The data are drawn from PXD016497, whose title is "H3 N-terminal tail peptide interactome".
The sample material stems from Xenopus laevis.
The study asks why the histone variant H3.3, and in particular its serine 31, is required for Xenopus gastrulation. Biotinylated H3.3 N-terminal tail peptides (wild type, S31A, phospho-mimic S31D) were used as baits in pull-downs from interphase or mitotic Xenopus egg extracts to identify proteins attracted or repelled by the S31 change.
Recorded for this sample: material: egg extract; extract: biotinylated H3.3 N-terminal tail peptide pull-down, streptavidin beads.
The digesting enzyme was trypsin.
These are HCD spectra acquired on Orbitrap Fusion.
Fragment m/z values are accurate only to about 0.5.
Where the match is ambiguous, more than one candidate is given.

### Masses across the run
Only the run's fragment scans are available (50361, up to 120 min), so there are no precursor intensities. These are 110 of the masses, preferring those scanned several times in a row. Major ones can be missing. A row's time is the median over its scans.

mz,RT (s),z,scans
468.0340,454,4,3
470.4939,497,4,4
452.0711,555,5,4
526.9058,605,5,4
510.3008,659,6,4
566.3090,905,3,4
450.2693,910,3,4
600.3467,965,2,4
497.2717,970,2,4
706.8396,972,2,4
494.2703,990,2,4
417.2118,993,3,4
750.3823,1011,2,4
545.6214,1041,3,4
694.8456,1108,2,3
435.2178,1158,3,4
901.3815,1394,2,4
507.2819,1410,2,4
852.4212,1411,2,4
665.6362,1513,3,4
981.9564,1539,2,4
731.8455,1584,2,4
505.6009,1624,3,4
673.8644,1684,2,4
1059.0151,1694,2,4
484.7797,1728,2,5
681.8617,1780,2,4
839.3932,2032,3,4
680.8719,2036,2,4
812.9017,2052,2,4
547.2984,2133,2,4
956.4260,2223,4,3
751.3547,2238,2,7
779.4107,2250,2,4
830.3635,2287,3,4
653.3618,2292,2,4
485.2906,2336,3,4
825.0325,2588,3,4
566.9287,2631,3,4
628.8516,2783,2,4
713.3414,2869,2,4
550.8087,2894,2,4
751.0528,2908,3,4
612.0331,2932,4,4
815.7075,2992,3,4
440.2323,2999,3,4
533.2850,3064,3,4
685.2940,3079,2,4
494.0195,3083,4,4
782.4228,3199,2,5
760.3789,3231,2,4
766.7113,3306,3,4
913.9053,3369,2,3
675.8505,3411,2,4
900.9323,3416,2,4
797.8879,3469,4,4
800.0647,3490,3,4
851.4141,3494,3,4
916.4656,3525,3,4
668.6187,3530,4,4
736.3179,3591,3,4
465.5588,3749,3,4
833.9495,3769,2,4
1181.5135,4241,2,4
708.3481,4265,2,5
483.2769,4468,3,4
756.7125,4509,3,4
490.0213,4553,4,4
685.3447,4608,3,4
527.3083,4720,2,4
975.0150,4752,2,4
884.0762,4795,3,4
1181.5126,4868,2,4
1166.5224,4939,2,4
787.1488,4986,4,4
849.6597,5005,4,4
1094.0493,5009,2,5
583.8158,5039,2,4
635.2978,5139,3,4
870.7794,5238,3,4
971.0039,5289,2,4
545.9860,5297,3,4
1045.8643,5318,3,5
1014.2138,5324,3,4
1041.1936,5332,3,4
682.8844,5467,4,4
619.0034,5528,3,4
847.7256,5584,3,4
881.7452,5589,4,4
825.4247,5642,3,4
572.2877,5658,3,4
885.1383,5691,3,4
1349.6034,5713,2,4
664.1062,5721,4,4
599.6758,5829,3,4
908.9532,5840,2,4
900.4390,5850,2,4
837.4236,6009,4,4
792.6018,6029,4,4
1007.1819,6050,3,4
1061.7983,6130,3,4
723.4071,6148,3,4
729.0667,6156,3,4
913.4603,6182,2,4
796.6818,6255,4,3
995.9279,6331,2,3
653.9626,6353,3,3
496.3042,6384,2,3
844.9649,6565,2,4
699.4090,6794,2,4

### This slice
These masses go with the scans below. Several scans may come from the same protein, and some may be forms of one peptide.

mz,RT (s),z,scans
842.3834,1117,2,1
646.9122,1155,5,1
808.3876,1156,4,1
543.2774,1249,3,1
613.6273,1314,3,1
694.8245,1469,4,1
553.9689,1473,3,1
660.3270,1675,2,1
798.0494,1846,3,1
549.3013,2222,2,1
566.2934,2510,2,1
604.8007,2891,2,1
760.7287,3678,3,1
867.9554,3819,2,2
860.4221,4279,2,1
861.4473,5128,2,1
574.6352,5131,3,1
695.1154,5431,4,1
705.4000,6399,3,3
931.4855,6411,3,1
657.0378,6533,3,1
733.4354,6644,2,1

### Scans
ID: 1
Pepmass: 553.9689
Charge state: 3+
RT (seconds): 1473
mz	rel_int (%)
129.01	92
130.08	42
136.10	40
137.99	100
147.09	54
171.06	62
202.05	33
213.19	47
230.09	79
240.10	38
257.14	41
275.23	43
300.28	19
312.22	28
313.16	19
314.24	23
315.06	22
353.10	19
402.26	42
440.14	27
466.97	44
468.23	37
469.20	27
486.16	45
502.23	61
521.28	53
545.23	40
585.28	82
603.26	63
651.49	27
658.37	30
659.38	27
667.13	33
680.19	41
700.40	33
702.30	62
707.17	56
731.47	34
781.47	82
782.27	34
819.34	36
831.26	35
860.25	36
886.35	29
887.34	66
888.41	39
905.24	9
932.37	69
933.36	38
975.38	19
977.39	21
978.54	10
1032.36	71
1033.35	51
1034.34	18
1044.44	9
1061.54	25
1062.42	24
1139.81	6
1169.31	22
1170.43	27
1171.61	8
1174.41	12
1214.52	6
Assignments: {"y1-18": 129.01, "y1": 147.09, "a2": 202.05, "b2": 230.09, "y2-18": 257.14, "y2": 275.23, "b5^2": 300.28, "y8^2": 466.97, "b4": 486.16, "y4": 502.23, "y5": 603.26, "y6": 702.30, "y7": 831.26, "y8": 932.37, "y8 13C": 933.36, "y9-17": 1044.44, "y9": 1061.54, "y10": 1174.41}
What it could be:
#1 TQQQIETEVTNIKK [very strong]
Source protein: COP9 signalosome subunit 7B L homeolog isoform X1 (cops7b.L, A0A8J0U824)

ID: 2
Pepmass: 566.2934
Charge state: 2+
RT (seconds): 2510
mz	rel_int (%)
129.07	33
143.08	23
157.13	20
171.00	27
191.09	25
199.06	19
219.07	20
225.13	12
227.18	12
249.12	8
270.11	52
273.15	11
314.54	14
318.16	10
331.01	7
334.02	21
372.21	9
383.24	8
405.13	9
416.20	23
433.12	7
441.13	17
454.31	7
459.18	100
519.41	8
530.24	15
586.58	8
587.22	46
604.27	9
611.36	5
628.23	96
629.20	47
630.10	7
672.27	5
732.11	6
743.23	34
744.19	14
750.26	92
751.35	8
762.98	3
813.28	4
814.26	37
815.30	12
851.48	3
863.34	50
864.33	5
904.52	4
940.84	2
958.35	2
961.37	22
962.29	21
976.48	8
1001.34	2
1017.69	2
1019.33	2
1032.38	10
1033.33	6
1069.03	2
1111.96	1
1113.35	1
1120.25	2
Assignments: {"a2": 143.08, "b2": 171.00, "y5^2": 314.54, "b3": 318.16, "y6^2": 372.21, "y3": 416.20, "y5-17": 611.36, "y5": 628.23, "y5 13C": 629.20, "y6": 743.23, "y6 13C": 744.19, "y7": 814.26, "y7 13C": 815.30, "y8": 961.37, "y9": 1032.38, "y9 13C": 1033.33}
What it could be:
#1 VAFADPDIQR [very strong]
Source protein: Cytoplasmic 60S subunit biogenesis factor ZNF622 (znf622.L, A0A8J1KV82)

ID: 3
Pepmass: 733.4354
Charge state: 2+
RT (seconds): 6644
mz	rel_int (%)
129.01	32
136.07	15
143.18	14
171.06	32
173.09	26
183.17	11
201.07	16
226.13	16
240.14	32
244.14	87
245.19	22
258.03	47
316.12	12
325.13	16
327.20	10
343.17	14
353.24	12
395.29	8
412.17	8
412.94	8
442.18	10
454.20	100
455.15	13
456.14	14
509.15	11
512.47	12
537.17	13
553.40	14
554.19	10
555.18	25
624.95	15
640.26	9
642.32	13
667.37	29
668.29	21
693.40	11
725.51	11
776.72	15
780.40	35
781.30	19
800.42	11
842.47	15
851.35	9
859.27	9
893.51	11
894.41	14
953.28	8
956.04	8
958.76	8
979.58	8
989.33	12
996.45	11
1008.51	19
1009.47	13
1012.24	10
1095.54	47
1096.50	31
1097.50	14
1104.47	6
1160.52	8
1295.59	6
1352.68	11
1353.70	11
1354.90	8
Assignments: {"y1-18": 129.01, "a2": 143.18, "b2": 171.06, "y2-18": 226.13, "b3-18": 240.14, "y2": 244.14, "b3": 258.03, "a4": 343.17, "b4-18": 353.24, "y4": 454.20, "y4 13C": 455.15, "y5": 553.40, "b6-18": 555.18, "y6": 667.37, "y7": 780.40, "y7 13C": 781.30, "y8": 893.51, "y9": 1008.51, "y9 13C": 1009.47, "y10": 1095.54, "y10 13C": 1096.50, "y12": 1295.59, "y13": 1352.68, "y13 13C": 1353.70}
What it could be:
#1 IGSLSDLLNVPLPK [very strong]
Source protein: Elongin-A isoform X1 (LOC108716910, A0A8J0VBB1)

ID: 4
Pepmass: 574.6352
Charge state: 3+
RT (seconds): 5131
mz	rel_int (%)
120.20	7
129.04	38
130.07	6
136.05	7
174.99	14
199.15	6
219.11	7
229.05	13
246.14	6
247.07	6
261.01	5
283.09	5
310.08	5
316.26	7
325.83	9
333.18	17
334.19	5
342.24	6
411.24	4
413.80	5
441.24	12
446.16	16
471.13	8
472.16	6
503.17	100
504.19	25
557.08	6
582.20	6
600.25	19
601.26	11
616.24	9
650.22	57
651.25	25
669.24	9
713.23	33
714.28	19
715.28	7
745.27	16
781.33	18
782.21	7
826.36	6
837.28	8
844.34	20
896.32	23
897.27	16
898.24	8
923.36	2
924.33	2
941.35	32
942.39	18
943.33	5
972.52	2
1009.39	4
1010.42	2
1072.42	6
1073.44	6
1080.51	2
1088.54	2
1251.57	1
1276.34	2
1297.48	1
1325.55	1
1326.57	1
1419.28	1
Assignments: {"y1": 174.99, "y2-17": 229.05, "y2": 246.14, "y6^2": 325.83, "y3": 333.18, "b8^2": 413.80, "y4": 446.16, "b5 or b9^2": 471.13, "y5": 503.17, "y5 13C": 504.19, "b6-18": 582.20, "b6": 600.25, "y6": 650.22, "y6 13C": 651.25, "b7": 713.23, "b7 13C": 714.28, "y7": 781.33, "y7 13C": 782.21, "b8": 826.36, "y8": 896.32, "y8 13C": 897.27, "b9-17": 924.33, "b9": 941.35, "b9 13C": 942.39, "y9": 1009.39, "y9 13C": 1010.42, "b10": 1072.42, "y11": 1251.57}
What it could be:
#1 SGKPTELLDMFGISAR [very strong]
Source protein: transketolase (tktl2.L, Q9I8J7)

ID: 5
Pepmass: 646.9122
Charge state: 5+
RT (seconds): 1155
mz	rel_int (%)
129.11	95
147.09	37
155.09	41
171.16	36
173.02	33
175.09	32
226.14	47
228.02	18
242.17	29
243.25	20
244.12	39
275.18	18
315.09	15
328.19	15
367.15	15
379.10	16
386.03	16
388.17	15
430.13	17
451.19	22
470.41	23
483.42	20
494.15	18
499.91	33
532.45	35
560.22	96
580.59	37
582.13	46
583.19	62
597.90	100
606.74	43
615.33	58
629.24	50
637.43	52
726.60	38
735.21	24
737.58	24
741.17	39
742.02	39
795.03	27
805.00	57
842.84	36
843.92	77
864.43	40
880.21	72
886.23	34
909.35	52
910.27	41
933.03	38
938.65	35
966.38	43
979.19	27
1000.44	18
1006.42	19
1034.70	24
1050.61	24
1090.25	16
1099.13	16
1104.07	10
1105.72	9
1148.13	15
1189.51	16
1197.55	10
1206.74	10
Assignments: {"y1-18": 129.11, "y1": 147.09, "b2-18": 155.09, "b2": 173.02, "b3-18": 226.14, "b3": 244.12, "y5^2": 315.09, "y3-17": 328.19, "y15^3": 583.19, "y16^3": 606.74, "y5": 629.24, "y13^2": 741.17, "y21^3": 805.00, "y7 or y23^3": 886.23, "y16^2": 909.35, "y25^3": 938.65, "y17^2": 966.38, "y18^2": 1034.70, "y10": 1197.55, "y21^2": 1206.74}
What it could be:
#1 ATASSSAQDTDQHLAEHEGPPLTEQRQPTK [very strong]
Source protein: COP9 signalosome subunit 7B L homeolog isoform X1 (cops7b.L, A0A8J0U824)

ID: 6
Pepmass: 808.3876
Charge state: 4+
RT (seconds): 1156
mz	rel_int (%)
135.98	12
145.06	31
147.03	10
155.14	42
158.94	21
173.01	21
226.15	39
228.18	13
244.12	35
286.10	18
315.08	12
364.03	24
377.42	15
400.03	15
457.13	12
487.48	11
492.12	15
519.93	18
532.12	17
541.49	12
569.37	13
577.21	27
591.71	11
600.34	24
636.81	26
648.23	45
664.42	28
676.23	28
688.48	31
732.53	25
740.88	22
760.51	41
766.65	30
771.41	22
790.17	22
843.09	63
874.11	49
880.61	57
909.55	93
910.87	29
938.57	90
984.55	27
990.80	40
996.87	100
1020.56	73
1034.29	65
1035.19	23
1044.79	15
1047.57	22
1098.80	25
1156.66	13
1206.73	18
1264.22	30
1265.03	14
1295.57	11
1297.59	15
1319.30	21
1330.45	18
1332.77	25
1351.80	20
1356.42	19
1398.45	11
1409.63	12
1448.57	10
The same neutral mass as scan 5, at another charge and at about the same time. Shared peaks include scan 5's b2, b3, y1, y13^2, y18^2, y21^2 and y25^3.
Assignments: {"a2": 145.06, "y1": 147.03, "b2-18": 155.14, "b2": 173.01, "b3-18": 226.15, "b3": 244.12, "y11^2": 648.23, "a8 or y12^2": 676.23, "y13^2": 740.88, "y20^3": 771.41, "y22^3": 843.09, "y15^2": 874.11, "y16^2 or y24^3": 909.55, "y25^3": 938.57, "y27^3": 996.87, "y28^3": 1020.56, "y18^2": 1034.29, "y19^2": 1098.80, "y21^2": 1206.73, "y22^2": 1264.22, "y23-18^2": 1319.30, "y12": 1351.80}
What it could be:
#1 ATASSSAQDTDQHLAEHEGPPLTEQRQPTK [very strong]
Source protein: COP9 signalosome subunit 7B L homeolog isoform X1 (cops7b.L, A0A8J0U824)

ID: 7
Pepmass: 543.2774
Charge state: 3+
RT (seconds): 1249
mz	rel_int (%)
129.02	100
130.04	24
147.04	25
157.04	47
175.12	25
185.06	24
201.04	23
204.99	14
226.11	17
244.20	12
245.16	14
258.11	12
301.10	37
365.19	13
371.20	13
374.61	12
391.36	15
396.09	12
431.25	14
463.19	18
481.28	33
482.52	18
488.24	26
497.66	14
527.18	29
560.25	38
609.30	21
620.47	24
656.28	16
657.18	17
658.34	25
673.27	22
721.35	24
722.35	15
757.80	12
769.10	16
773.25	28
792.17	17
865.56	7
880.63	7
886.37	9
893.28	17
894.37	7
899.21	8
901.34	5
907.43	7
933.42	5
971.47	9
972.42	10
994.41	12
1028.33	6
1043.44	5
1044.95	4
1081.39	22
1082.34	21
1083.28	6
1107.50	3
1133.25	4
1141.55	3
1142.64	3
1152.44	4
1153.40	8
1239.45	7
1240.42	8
Assignments: {"y1-18": 129.02, "y1": 147.04, "b2": 204.99, "y2-17": 258.11, "b4-18": 371.20, "y9^2": 497.66, "y12^2": 620.47, "y13^2": 656.28, "y6-18": 673.27, "y7": 792.17, "y8": 893.28, "y8 13C": 894.37, "y9": 994.41, "y10": 1081.39, "y11": 1152.44, "y12": 1239.45}
What it could be:
#1 FGLASASTTTEETGKK [very strong]
Source protein: Nuclear pore complex protein Nup153 (nup153, Q640Z6)

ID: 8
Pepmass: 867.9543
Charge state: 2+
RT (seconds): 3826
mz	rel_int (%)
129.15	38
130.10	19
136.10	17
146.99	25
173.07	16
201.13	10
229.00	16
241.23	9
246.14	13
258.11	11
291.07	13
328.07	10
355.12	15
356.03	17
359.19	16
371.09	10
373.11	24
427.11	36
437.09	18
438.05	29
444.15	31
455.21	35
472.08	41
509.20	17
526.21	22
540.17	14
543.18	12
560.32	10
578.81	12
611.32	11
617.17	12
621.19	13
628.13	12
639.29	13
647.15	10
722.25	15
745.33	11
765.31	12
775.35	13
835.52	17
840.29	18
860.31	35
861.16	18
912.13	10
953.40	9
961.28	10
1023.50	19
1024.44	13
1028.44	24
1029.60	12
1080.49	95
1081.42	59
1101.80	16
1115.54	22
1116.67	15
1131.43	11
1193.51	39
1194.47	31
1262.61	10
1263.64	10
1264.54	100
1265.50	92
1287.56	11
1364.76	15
Assignments: {"y1-18": 129.15, "y1": 146.99, "a2": 173.07, "b2": 201.13, "b3": 258.11, "y3": 291.07, "b4-17": 355.12, "y4-17": 373.11, "b5-18": 455.21, "y6-17": 543.18, "y6": 560.32, "y7": 647.15, "y9": 860.31, "y9 13C": 861.16, "y11": 1028.44, "y11 13C": 1029.60, "y12": 1115.54, "y12 13C": 1116.67, "y13": 1262.61}
What it could be:
#1 TVGNTFSPANVSLGVGSK [very strong]
Source protein: Nuclear pore complex protein Nup153 (nup153, Q640Z6)

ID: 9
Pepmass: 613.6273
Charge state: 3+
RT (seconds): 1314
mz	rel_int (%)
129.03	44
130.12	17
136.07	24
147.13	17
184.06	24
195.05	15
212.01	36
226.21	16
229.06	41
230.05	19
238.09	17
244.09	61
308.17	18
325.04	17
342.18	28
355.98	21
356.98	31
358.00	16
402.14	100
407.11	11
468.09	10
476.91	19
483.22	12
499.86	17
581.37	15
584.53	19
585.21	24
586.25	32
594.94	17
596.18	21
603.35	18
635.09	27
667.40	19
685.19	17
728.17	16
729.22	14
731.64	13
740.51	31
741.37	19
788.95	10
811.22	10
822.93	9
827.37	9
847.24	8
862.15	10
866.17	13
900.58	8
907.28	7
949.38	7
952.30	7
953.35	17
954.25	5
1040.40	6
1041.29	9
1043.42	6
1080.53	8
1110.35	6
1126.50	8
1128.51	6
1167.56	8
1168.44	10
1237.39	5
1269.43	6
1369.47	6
Assignments: {"y1-18": 129.03, "imm Y": 136.07, "y1": 147.13, "b2-17": 212.01, "y2-18": 226.21, "b2": 229.06, "y2": 244.09, "b3-17": 325.04, "b3": 342.18, "y3": 407.11, "y8^2": 476.91, "y10^2": 584.53, "y11^2": 635.09, "y12^2": 685.19, "y6": 728.17, "y13-18^2": 740.51, "y8": 952.30, "y9": 1080.53, "y10": 1167.56, "y12": 1369.47}
What it could be:
#1 NNLQTTSQSHSFSYPK [very strong]
Source protein: Nuclear pore complex protein Nup153 (nup153, Q640Z6)

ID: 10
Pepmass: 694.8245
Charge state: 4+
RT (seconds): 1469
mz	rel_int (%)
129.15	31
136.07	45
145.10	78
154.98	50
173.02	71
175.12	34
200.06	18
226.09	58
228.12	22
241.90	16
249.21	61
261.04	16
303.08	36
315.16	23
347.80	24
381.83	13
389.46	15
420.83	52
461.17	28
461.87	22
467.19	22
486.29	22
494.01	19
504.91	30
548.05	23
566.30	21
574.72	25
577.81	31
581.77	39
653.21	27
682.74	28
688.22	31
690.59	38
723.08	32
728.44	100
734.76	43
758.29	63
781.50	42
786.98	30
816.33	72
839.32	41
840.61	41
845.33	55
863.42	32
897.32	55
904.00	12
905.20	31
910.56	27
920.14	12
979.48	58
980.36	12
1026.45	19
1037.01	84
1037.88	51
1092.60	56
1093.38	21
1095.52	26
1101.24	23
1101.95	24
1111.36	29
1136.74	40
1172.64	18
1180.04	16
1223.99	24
Compared with scan 6, this peptide measures about 454.25 Da lighter. Recurring here: that scan's b2. Shifted by that mass, divided by the ion's charge: that scan's y11^2 to 420.83 (y7^2 here), y12 to 897.32 (y8 here), y21^2 to 979.48 (y17^2 here), y22^2 to 1037.01 (y18^2 here), y27^3 to 845.33 (y23^3 here).
Assignments: {"a2": 145.10, "b2-18": 154.98, "b2": 173.02, "y1": 175.12, "b3-18": 226.09, "y2": 303.08, "y7^2": 420.83, "p-18^4": 690.59, "y20^3": 758.29, "y22^3": 816.33, "y7": 840.61, "y23^3": 845.33, "y8": 897.32, "y16-18^2 or b10": 920.14, "y17^2": 979.48, "y9": 1026.45, "y18^2": 1037.01, "y19^2": 1101.24, "y20^2": 1136.74, "y21^2": 1180.04, "y22^2": 1223.99}
What it could be:
#1 ATASSSAQDTDQHLAEHEGPPLTEQR [very strong]
Source protein: COP9 signalosome subunit 7B L homeolog isoform X1 (cops7b.L, A0A8J0U824)

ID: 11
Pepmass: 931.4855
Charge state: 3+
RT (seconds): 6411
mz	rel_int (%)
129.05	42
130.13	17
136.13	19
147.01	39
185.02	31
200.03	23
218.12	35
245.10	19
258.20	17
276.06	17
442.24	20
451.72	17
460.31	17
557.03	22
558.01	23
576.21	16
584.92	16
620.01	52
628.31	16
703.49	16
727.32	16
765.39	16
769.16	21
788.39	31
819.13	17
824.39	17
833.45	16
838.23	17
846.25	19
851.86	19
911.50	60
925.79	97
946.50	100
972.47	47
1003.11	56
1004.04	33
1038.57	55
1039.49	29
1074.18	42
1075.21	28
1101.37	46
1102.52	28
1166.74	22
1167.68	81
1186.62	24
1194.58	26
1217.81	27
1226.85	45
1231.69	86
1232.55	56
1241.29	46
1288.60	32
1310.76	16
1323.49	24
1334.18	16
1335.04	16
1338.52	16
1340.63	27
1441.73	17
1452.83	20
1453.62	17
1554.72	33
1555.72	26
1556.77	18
Assignments: {"y1-18": 129.05, "y1": 147.01, "y2-18": 200.03, "y2": 218.12, "y4-18": 442.24, "y4": 460.31, "y12^2": 620.01, "y6-18": 628.31, "y14^2": 727.32, "y8": 788.39, "b17^2": 846.25, "b19^2": 946.50, "y10": 972.47, "b20^2": 1003.11, "b21^2": 1038.57, "b22^2": 1074.18, "y11": 1101.37, "y11 13C": 1102.52, "b25^2": 1231.69, "b26^2": 1288.60, "b27^2 or b14-17": 1323.49, "b14": 1340.63, "b15": 1441.73, "y14": 1452.83, "b16": 1554.72, "b16 13C": 1555.72}
What it could be:
#1 (pyro)-QSSSDRVTVIGAGVTLHEALAAADELAK [very strong]
Source protein: transketolase (tktl2.L, Q9I8J7)

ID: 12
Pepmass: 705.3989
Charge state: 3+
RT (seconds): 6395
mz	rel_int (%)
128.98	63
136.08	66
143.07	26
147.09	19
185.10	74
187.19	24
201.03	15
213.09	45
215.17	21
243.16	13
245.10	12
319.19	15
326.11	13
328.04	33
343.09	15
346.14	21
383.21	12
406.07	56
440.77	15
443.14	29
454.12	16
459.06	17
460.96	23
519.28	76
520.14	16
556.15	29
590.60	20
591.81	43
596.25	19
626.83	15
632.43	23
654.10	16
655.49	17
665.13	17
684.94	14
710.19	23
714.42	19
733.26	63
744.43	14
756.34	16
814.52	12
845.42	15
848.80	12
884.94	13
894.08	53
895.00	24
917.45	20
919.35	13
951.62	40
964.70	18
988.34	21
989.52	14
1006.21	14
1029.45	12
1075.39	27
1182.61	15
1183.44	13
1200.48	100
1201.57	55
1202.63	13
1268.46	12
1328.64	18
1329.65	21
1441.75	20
Assignments: {"a2": 185.10, "b2": 213.09, "y3": 319.19, "b3": 328.04, "y4": 406.07, "y5": 519.28, "y5 13C": 520.14, "y12-18^2": 591.81, "y6": 632.43, "y13^2": 665.13, "y7": 733.26, "y16^2": 845.42, "y17-18^2": 884.94, "y17^2": 894.08, "y18^2": 951.62, "y12": 1200.48, "y12 13C": 1201.57, "y13": 1328.64, "y14": 1441.75}
What it could be:
#1 VIDPFTIKPLDAATILSSGR [very strong]
Source protein: transketolase (tktl2.L, Q9I8J7)

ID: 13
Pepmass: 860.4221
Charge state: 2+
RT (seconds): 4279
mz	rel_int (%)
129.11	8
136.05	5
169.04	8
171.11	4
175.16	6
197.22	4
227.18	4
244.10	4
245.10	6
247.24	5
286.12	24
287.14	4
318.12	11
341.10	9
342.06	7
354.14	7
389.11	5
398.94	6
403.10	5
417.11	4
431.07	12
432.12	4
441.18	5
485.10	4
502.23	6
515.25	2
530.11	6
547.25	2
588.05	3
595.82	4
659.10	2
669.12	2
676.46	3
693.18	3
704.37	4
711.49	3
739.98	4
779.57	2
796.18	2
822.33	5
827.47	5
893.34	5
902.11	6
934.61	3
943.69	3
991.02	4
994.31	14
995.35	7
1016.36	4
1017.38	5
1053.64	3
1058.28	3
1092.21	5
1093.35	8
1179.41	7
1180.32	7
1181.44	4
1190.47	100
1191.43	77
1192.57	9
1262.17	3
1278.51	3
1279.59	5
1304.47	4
Assignments: {"b2": 171.11, "y1": 175.16, "b3": 286.12, "a4": 389.11, "b4-18": 398.94, "b4": 417.11, "a5": 502.23, "b5": 530.11, "y9^2": 547.25, "y10^2": 595.82, "y5": 693.18, "y6": 822.33, "b8": 827.47, "y7": 893.34, "y8": 994.31, "y8 13C": 995.35, "y9": 1093.35, "y10": 1190.47, "y10 13C": 1191.43}
What it could be:
#1 VADMLPVTAENFQER [very strong]
Source protein: Cytoplasmic 60S subunit biogenesis factor ZNF622 (znf622.L, A0A8J1KV82)

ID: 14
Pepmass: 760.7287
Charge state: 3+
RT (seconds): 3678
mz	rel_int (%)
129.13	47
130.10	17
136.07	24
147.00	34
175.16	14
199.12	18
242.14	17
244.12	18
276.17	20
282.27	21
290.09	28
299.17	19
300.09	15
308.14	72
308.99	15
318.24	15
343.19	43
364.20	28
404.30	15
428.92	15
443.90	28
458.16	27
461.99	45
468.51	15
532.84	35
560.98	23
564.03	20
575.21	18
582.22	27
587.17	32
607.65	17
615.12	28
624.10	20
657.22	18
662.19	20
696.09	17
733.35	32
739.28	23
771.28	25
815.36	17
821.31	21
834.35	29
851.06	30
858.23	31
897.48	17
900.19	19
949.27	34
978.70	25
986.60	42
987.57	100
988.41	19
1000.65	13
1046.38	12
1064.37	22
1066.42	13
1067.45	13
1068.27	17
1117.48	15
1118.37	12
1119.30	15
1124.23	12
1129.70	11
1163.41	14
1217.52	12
Assignments: {"y1-18": 129.13, "y1": 147.00, "y2-18": 242.14, "b3-18": 290.09, "b3": 308.14, "b10^2": 532.84, "b11^2": 582.22, "y5": 587.17, "y7": 771.28, "b8": 821.31, "b9": 949.27, "y9": 986.60, "b10-18 or y19-18^2": 1046.38, "b10": 1064.37, "y10": 1117.48, "y10 13C": 1118.37, "b11": 1163.41}
What it could be:
#1 GLHPDSVDKDVMNTAIQQAIK [very strong]
Source protein: Cytoplasmic 60S subunit biogenesis factor ZNF622 (znf622.L, A0A8J1KV82)

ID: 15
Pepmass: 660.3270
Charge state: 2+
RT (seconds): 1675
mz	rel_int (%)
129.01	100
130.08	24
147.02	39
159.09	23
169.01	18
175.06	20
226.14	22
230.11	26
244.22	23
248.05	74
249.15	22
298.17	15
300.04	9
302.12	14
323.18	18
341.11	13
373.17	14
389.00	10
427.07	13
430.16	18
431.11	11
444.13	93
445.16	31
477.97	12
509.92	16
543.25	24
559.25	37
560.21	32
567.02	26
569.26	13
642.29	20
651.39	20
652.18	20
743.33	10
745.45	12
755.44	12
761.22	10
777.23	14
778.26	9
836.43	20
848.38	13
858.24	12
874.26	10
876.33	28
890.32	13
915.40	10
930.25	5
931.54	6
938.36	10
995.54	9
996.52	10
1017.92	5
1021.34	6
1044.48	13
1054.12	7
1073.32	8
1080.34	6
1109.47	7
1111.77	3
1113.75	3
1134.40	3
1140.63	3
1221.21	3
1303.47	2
Assignments: {"y1-18": 129.01, "y1": 147.02, "a2": 159.09, "b2-18": 169.01, "y2-18": 230.11, "y2": 248.05, "b3": 302.12, "b4": 430.16, "y4": 444.13, "y4 13C": 445.16, "y8^2": 509.92, "y5": 543.25, "b5": 559.25, "p-18^2": 651.39, "y6-18": 743.33, "y6": 761.22, "b6": 777.23, "b6 13C": 778.26, "b7-18": 858.24, "b7": 876.33, "y7": 890.32}
What it could be:
#1 ADDKEW(diox)VPVTK [strong]
Source protein: Small ribosomal subunit protein uS5 (rps2.S, A0A1L8EQX4)

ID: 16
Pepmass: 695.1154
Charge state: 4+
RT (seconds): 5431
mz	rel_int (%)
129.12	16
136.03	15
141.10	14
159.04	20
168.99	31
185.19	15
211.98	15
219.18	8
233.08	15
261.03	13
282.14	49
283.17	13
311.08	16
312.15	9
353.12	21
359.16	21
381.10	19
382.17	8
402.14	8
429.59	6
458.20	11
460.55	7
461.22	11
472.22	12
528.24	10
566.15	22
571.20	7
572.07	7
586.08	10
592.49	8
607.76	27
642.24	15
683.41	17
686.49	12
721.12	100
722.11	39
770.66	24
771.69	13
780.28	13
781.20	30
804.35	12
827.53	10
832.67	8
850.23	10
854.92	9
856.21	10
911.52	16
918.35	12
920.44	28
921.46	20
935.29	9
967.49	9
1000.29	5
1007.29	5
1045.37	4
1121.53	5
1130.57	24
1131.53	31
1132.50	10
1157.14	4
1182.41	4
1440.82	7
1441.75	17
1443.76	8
Assignments: {"imm W": 159.04, "a3": 311.08, "y3": 359.16, "y4": 458.20, "b5": 566.15, "y5": 571.20, "y6": 642.24, "b8": 781.20, "y15^2": 832.67, "b9": 967.49, "b18^2": 1000.29, "y10": 1121.53}
What it could be:
#1 KPLLNSGAWFDAIENDNLHAIVPSR [strong]
Source protein: TRAF-type zinc finger domain-containing protein 1 (trafd1.S, A0A8J1M3P1)

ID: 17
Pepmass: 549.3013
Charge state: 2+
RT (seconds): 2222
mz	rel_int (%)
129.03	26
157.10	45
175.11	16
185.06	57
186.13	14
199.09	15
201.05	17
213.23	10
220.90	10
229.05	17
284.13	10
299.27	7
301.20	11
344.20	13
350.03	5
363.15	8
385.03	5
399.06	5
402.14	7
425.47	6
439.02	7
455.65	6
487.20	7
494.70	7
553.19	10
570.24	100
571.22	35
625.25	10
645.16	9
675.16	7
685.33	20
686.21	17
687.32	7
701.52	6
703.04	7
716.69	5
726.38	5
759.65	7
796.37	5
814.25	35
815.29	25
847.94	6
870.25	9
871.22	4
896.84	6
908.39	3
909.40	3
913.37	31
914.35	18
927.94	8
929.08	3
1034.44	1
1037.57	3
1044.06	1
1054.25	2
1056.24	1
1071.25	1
Assignments: {"a2": 157.10, "y1": 175.11, "b2": 185.06, "b3": 284.13, "y3": 402.14, "y5-17": 553.19, "y5": 570.24, "y5 13C": 571.22, "b6": 625.25, "y6": 685.33, "y7-18": 796.37, "y7": 814.25, "y8": 913.37, "y8 13C": 914.35}
What it could be:
#1 ALVEDPALNR [very strong]
Source protein: NADH dehydrogenase [ubiquinone] 1 beta subcomplex subunit 4 (ndufb4.L, Q3KQ78)

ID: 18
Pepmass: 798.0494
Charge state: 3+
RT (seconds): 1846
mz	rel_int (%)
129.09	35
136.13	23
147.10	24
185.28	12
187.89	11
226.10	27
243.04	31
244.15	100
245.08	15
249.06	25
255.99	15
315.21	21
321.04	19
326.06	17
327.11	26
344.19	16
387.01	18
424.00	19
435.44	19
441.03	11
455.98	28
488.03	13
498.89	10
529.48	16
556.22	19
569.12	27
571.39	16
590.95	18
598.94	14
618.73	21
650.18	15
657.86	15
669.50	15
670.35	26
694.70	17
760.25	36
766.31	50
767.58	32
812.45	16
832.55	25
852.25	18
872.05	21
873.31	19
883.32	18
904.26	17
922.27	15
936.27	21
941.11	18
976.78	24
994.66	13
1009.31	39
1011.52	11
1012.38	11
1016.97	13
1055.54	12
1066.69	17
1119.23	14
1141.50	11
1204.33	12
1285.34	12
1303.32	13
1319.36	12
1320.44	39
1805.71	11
Assignments: {"y1-18": 129.09, "y1": 147.10, "y2-18 or b2-17": 226.10, "b2": 243.04, "y2": 244.15, "b3-18": 326.06, "b3-17": 327.11, "b3": 344.19, "b4": 441.03, "y5-18": 556.22, "y17^3": 598.94, "y12^2": 618.73, "y18^2": 941.11, "y19^2": 976.78, "y10": 1009.31}
What it could be:
#1 QNTPASMVVNNNIHSGGPSQDPK [very strong]
Source protein: Elongin-A isoform X1 (LOC108716910, A0A8J0VBB1)

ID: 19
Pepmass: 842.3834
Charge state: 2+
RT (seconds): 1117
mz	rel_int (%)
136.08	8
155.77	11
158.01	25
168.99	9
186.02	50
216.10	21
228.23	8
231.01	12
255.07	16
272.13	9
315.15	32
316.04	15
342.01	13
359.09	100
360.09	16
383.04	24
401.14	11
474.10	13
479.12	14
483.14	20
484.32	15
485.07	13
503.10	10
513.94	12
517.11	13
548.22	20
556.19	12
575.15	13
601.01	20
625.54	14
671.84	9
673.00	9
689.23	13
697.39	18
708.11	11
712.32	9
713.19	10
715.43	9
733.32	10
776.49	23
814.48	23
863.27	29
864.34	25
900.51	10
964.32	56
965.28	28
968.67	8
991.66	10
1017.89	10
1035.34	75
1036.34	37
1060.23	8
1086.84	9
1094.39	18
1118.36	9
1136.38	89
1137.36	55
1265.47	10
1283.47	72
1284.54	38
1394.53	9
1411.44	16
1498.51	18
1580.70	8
Assignments: {"a2 or y1-17": 158.01, "b2-17": 168.99, "b2": 186.02, "b3-18": 255.07, "y3-17": 342.01, "y3": 359.09, "y3 13C": 360.09, "b4-18": 383.04, "b4": 401.14, "y4": 474.10, "y9^2": 483.14, "b5": 548.22, "y5": 575.15, "y6": 689.23, "y13-18^2": 697.39, "y8": 863.27, "y9": 964.32, "y9 13C": 965.28, "y10": 1035.34, "y10 13C": 1036.34, "y11-18": 1118.36, "y11": 1136.38, "y11 13C": 1137.36, "y12-18": 1265.47, "y12": 1283.47, "y12 13C": 1284.54, "y13-17 or a14": 1394.53, "y13": 1411.44, "y14": 1498.51}
What it could be:
#1 NASQFTATSSNTDPSR [very strong]
Source protein: TRAF-type zinc finger domain-containing protein 1 (trafd1.S, A0A8J1M3P1)

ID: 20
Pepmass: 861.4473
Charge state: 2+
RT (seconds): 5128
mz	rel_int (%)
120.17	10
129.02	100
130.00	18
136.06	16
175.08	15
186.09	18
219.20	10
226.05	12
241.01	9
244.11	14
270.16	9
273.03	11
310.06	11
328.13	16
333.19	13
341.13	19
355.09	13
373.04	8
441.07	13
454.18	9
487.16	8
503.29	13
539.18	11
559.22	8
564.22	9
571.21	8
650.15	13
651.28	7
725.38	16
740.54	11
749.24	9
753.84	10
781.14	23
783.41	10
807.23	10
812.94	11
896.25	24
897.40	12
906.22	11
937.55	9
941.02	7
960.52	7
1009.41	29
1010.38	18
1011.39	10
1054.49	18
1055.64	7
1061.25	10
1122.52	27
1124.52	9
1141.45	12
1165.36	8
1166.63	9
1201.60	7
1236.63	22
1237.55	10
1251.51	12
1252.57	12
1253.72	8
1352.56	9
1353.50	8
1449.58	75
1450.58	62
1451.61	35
Same neutral mass as scan 4, at another charge and at about the same time. Recurring here: scan 4's y1, y3, y5, y6, y7, y8, y9 and y11.
Assignments: {"imm F": 120.17, "y1": 175.08, "b3": 273.03, "y3": 333.19, "b5-17": 454.18, "y5": 503.29, "y6": 650.15, "y13^2": 725.38, "y7": 781.14, "y8": 896.25, "y8 13C": 897.40, "y9": 1009.41, "y9 13C": 1010.38, "b10-18": 1054.49, "b10-18 13C": 1055.64, "y10": 1122.52, "b11-18": 1201.60, "y11": 1251.51, "y12": 1352.56, "y12 13C": 1353.50, "y13": 1449.58, "y13 13C": 1450.58}
What it could be:
#1 SGKPTELLDMFGISAR [very strong]
Source protein: transketolase (tktl2.L, Q9I8J7)

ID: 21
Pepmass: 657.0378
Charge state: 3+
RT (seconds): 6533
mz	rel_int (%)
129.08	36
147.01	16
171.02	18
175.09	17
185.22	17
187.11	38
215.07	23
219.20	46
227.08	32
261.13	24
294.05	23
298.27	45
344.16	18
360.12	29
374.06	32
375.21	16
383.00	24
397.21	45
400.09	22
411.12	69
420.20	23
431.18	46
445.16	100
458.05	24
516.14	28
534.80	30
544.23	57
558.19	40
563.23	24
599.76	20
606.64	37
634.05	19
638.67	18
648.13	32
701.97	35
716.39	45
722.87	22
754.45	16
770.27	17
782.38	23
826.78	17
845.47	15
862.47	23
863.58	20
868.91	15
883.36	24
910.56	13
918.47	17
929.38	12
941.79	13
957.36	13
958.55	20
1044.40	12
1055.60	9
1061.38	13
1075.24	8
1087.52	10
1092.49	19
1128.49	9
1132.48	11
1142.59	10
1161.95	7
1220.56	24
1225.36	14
Assignments: {"y1-18": 129.08, "y1": 147.01, "a2": 187.11, "b2": 215.07, "y5": 445.16, "y6": 544.23, "b11^2": 563.23, "y8": 716.39, "b8": 770.27, "b16-18^2": 782.38, "b17^2": 826.78, "y9": 845.47, "b18^2": 862.47, "b9": 883.36, "y10": 958.55}
What it could be:
#1 TLDGGLNVIQLETAVGAAVK [strong]
Source protein: UTP--glucose-1-phosphate uridylyltransferase (XELAEV_18026509mg, A0A974CVQ8)

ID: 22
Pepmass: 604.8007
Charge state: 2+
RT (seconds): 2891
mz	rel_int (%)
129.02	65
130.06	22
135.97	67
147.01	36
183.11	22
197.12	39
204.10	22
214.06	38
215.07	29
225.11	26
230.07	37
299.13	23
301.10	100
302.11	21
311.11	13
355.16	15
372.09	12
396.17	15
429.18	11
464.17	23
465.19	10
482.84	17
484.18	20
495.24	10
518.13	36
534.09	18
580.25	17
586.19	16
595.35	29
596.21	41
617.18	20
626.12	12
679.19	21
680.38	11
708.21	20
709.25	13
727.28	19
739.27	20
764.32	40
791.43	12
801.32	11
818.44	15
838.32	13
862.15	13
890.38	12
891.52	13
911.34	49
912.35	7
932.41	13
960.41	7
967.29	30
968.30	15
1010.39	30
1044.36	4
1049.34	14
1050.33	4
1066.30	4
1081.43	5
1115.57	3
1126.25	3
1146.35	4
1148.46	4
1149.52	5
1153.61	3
Assignments: {"y1-18": 129.02, "imm Y": 135.97, "y1": 147.01, "y2": 204.10, "a2": 214.06, "b2-17": 225.11, "b3": 299.13, "y3": 301.10, "b4-18": 396.17, "y4": 464.17, "b5-17 or y9^2": 484.18, "b6-18": 580.25, "y6": 708.21, "b7-18": 727.28, "b8-18": 890.38, "y9": 967.29, "y9 13C": 968.30, "b10-18": 1044.36}
What it could be:
#1 QLGDSPFYPGK [very strong]
Source protein: Nuclear pore complex protein Nup153 (nup153, Q640Z6)

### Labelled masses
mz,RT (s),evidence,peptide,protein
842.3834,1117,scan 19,NASQFTATSSNTDPSR,trafd1.S
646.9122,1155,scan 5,ATASSSAQDTDQHLAEHEGPPLTEQRQPTK,cops7b.L
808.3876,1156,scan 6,ATASSSAQDTDQHLAEHEGPPLTEQRQPTK,cops7b.L
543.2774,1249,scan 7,FGLASASTTTEETGKK,nup153
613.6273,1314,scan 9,NNLQTTSQSHSFSYPK,nup153
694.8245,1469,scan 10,ATASSSAQDTDQHLAEHEGPPLTEQR,cops7b.L
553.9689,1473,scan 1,TQQQIETEVTNIKK,cops7b.L
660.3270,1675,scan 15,ADDKEW(diox)VPVTK,rps2.S
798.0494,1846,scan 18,QNTPASMVVNNNIHSGGPSQDPK,Elongin-A isoform X1 (A0A8J0VBB1)
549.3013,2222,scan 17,ALVEDPALNR,ndufb4.L
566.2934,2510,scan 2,VAFADPDIQR,znf622.L
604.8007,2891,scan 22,QLGDSPFYPGK,nup153
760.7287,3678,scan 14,GLHPDSVDKDVMNTAIQQAIK,znf622.L
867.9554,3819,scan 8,TVGNTFSPANVSLGVGSK,nup153
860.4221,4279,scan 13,VADMLPVTAENFQER,znf622.L
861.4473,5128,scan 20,SGKPTELLDMFGISAR,tktl2.L
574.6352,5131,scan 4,SGKPTELLDMFGISAR,tktl2.L
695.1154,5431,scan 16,KPLLNSGAWFDAIENDNLHAIVPSR,trafd1.S
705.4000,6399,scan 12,VIDPFTIKPLDAATILSSGR,tktl2.L
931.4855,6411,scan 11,(pyro)-QSSSDRVTVIGAGVTLHEALAAADELAK,tktl2.L
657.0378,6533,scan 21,TLDGGLNVIQLETAVGAAVK,UTP--glucose-1-phosphate uridylyltransferase (A0A974CVQ8)
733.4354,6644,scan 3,IGSLSDLLNVPLPK,Elongin-A isoform X1 (A0A8J0VBB1)

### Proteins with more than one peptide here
- Scans 1, 5, 6 and 10: 3 peptides of COP9 signalosome subunit 7B L homeolog isoform X1 (cops7b.L, A0A8J0U824). These scans cover residues 214-227 and 231-260 of its 273 residues.
- Scans 2, 13 and 14: 3 peptides of Cytoplasmic 60S subunit biogenesis factor ZNF622 (znf622.L, A0A8J1KV82). These scans cover residues 14-23, 39-53 and 120-140 of its 470 residues.
- Scans 3 and 18: 2 peptides of Elongin-A isoform X1 (LOC108716910, A0A8J0VBB1). These scans cover residues 314-327 and 552-574 of its 598 residues.
- Scans 4, 11, 12 and 20: 3 peptides of transketolase (tktl2.L, Q9I8J7). These scans cover residues 500-527, 534-553 and 598-613 of its 625 residues.
- Scans 7, 8, 9 and 22: 4 peptides of Nuclear pore complex protein Nup153 (nup153, Q640Z6). These scans cover residues 265-275, 421-436, 636-653 and 988-1003 of its 1605 residues.
- Scans 16 and 19: 2 peptides of TRAF-type zinc finger domain-containing protein 1 (trafd1.S, A0A8J1M3P1). These scans cover residues 142-166 and 732-747 of its 763 residues.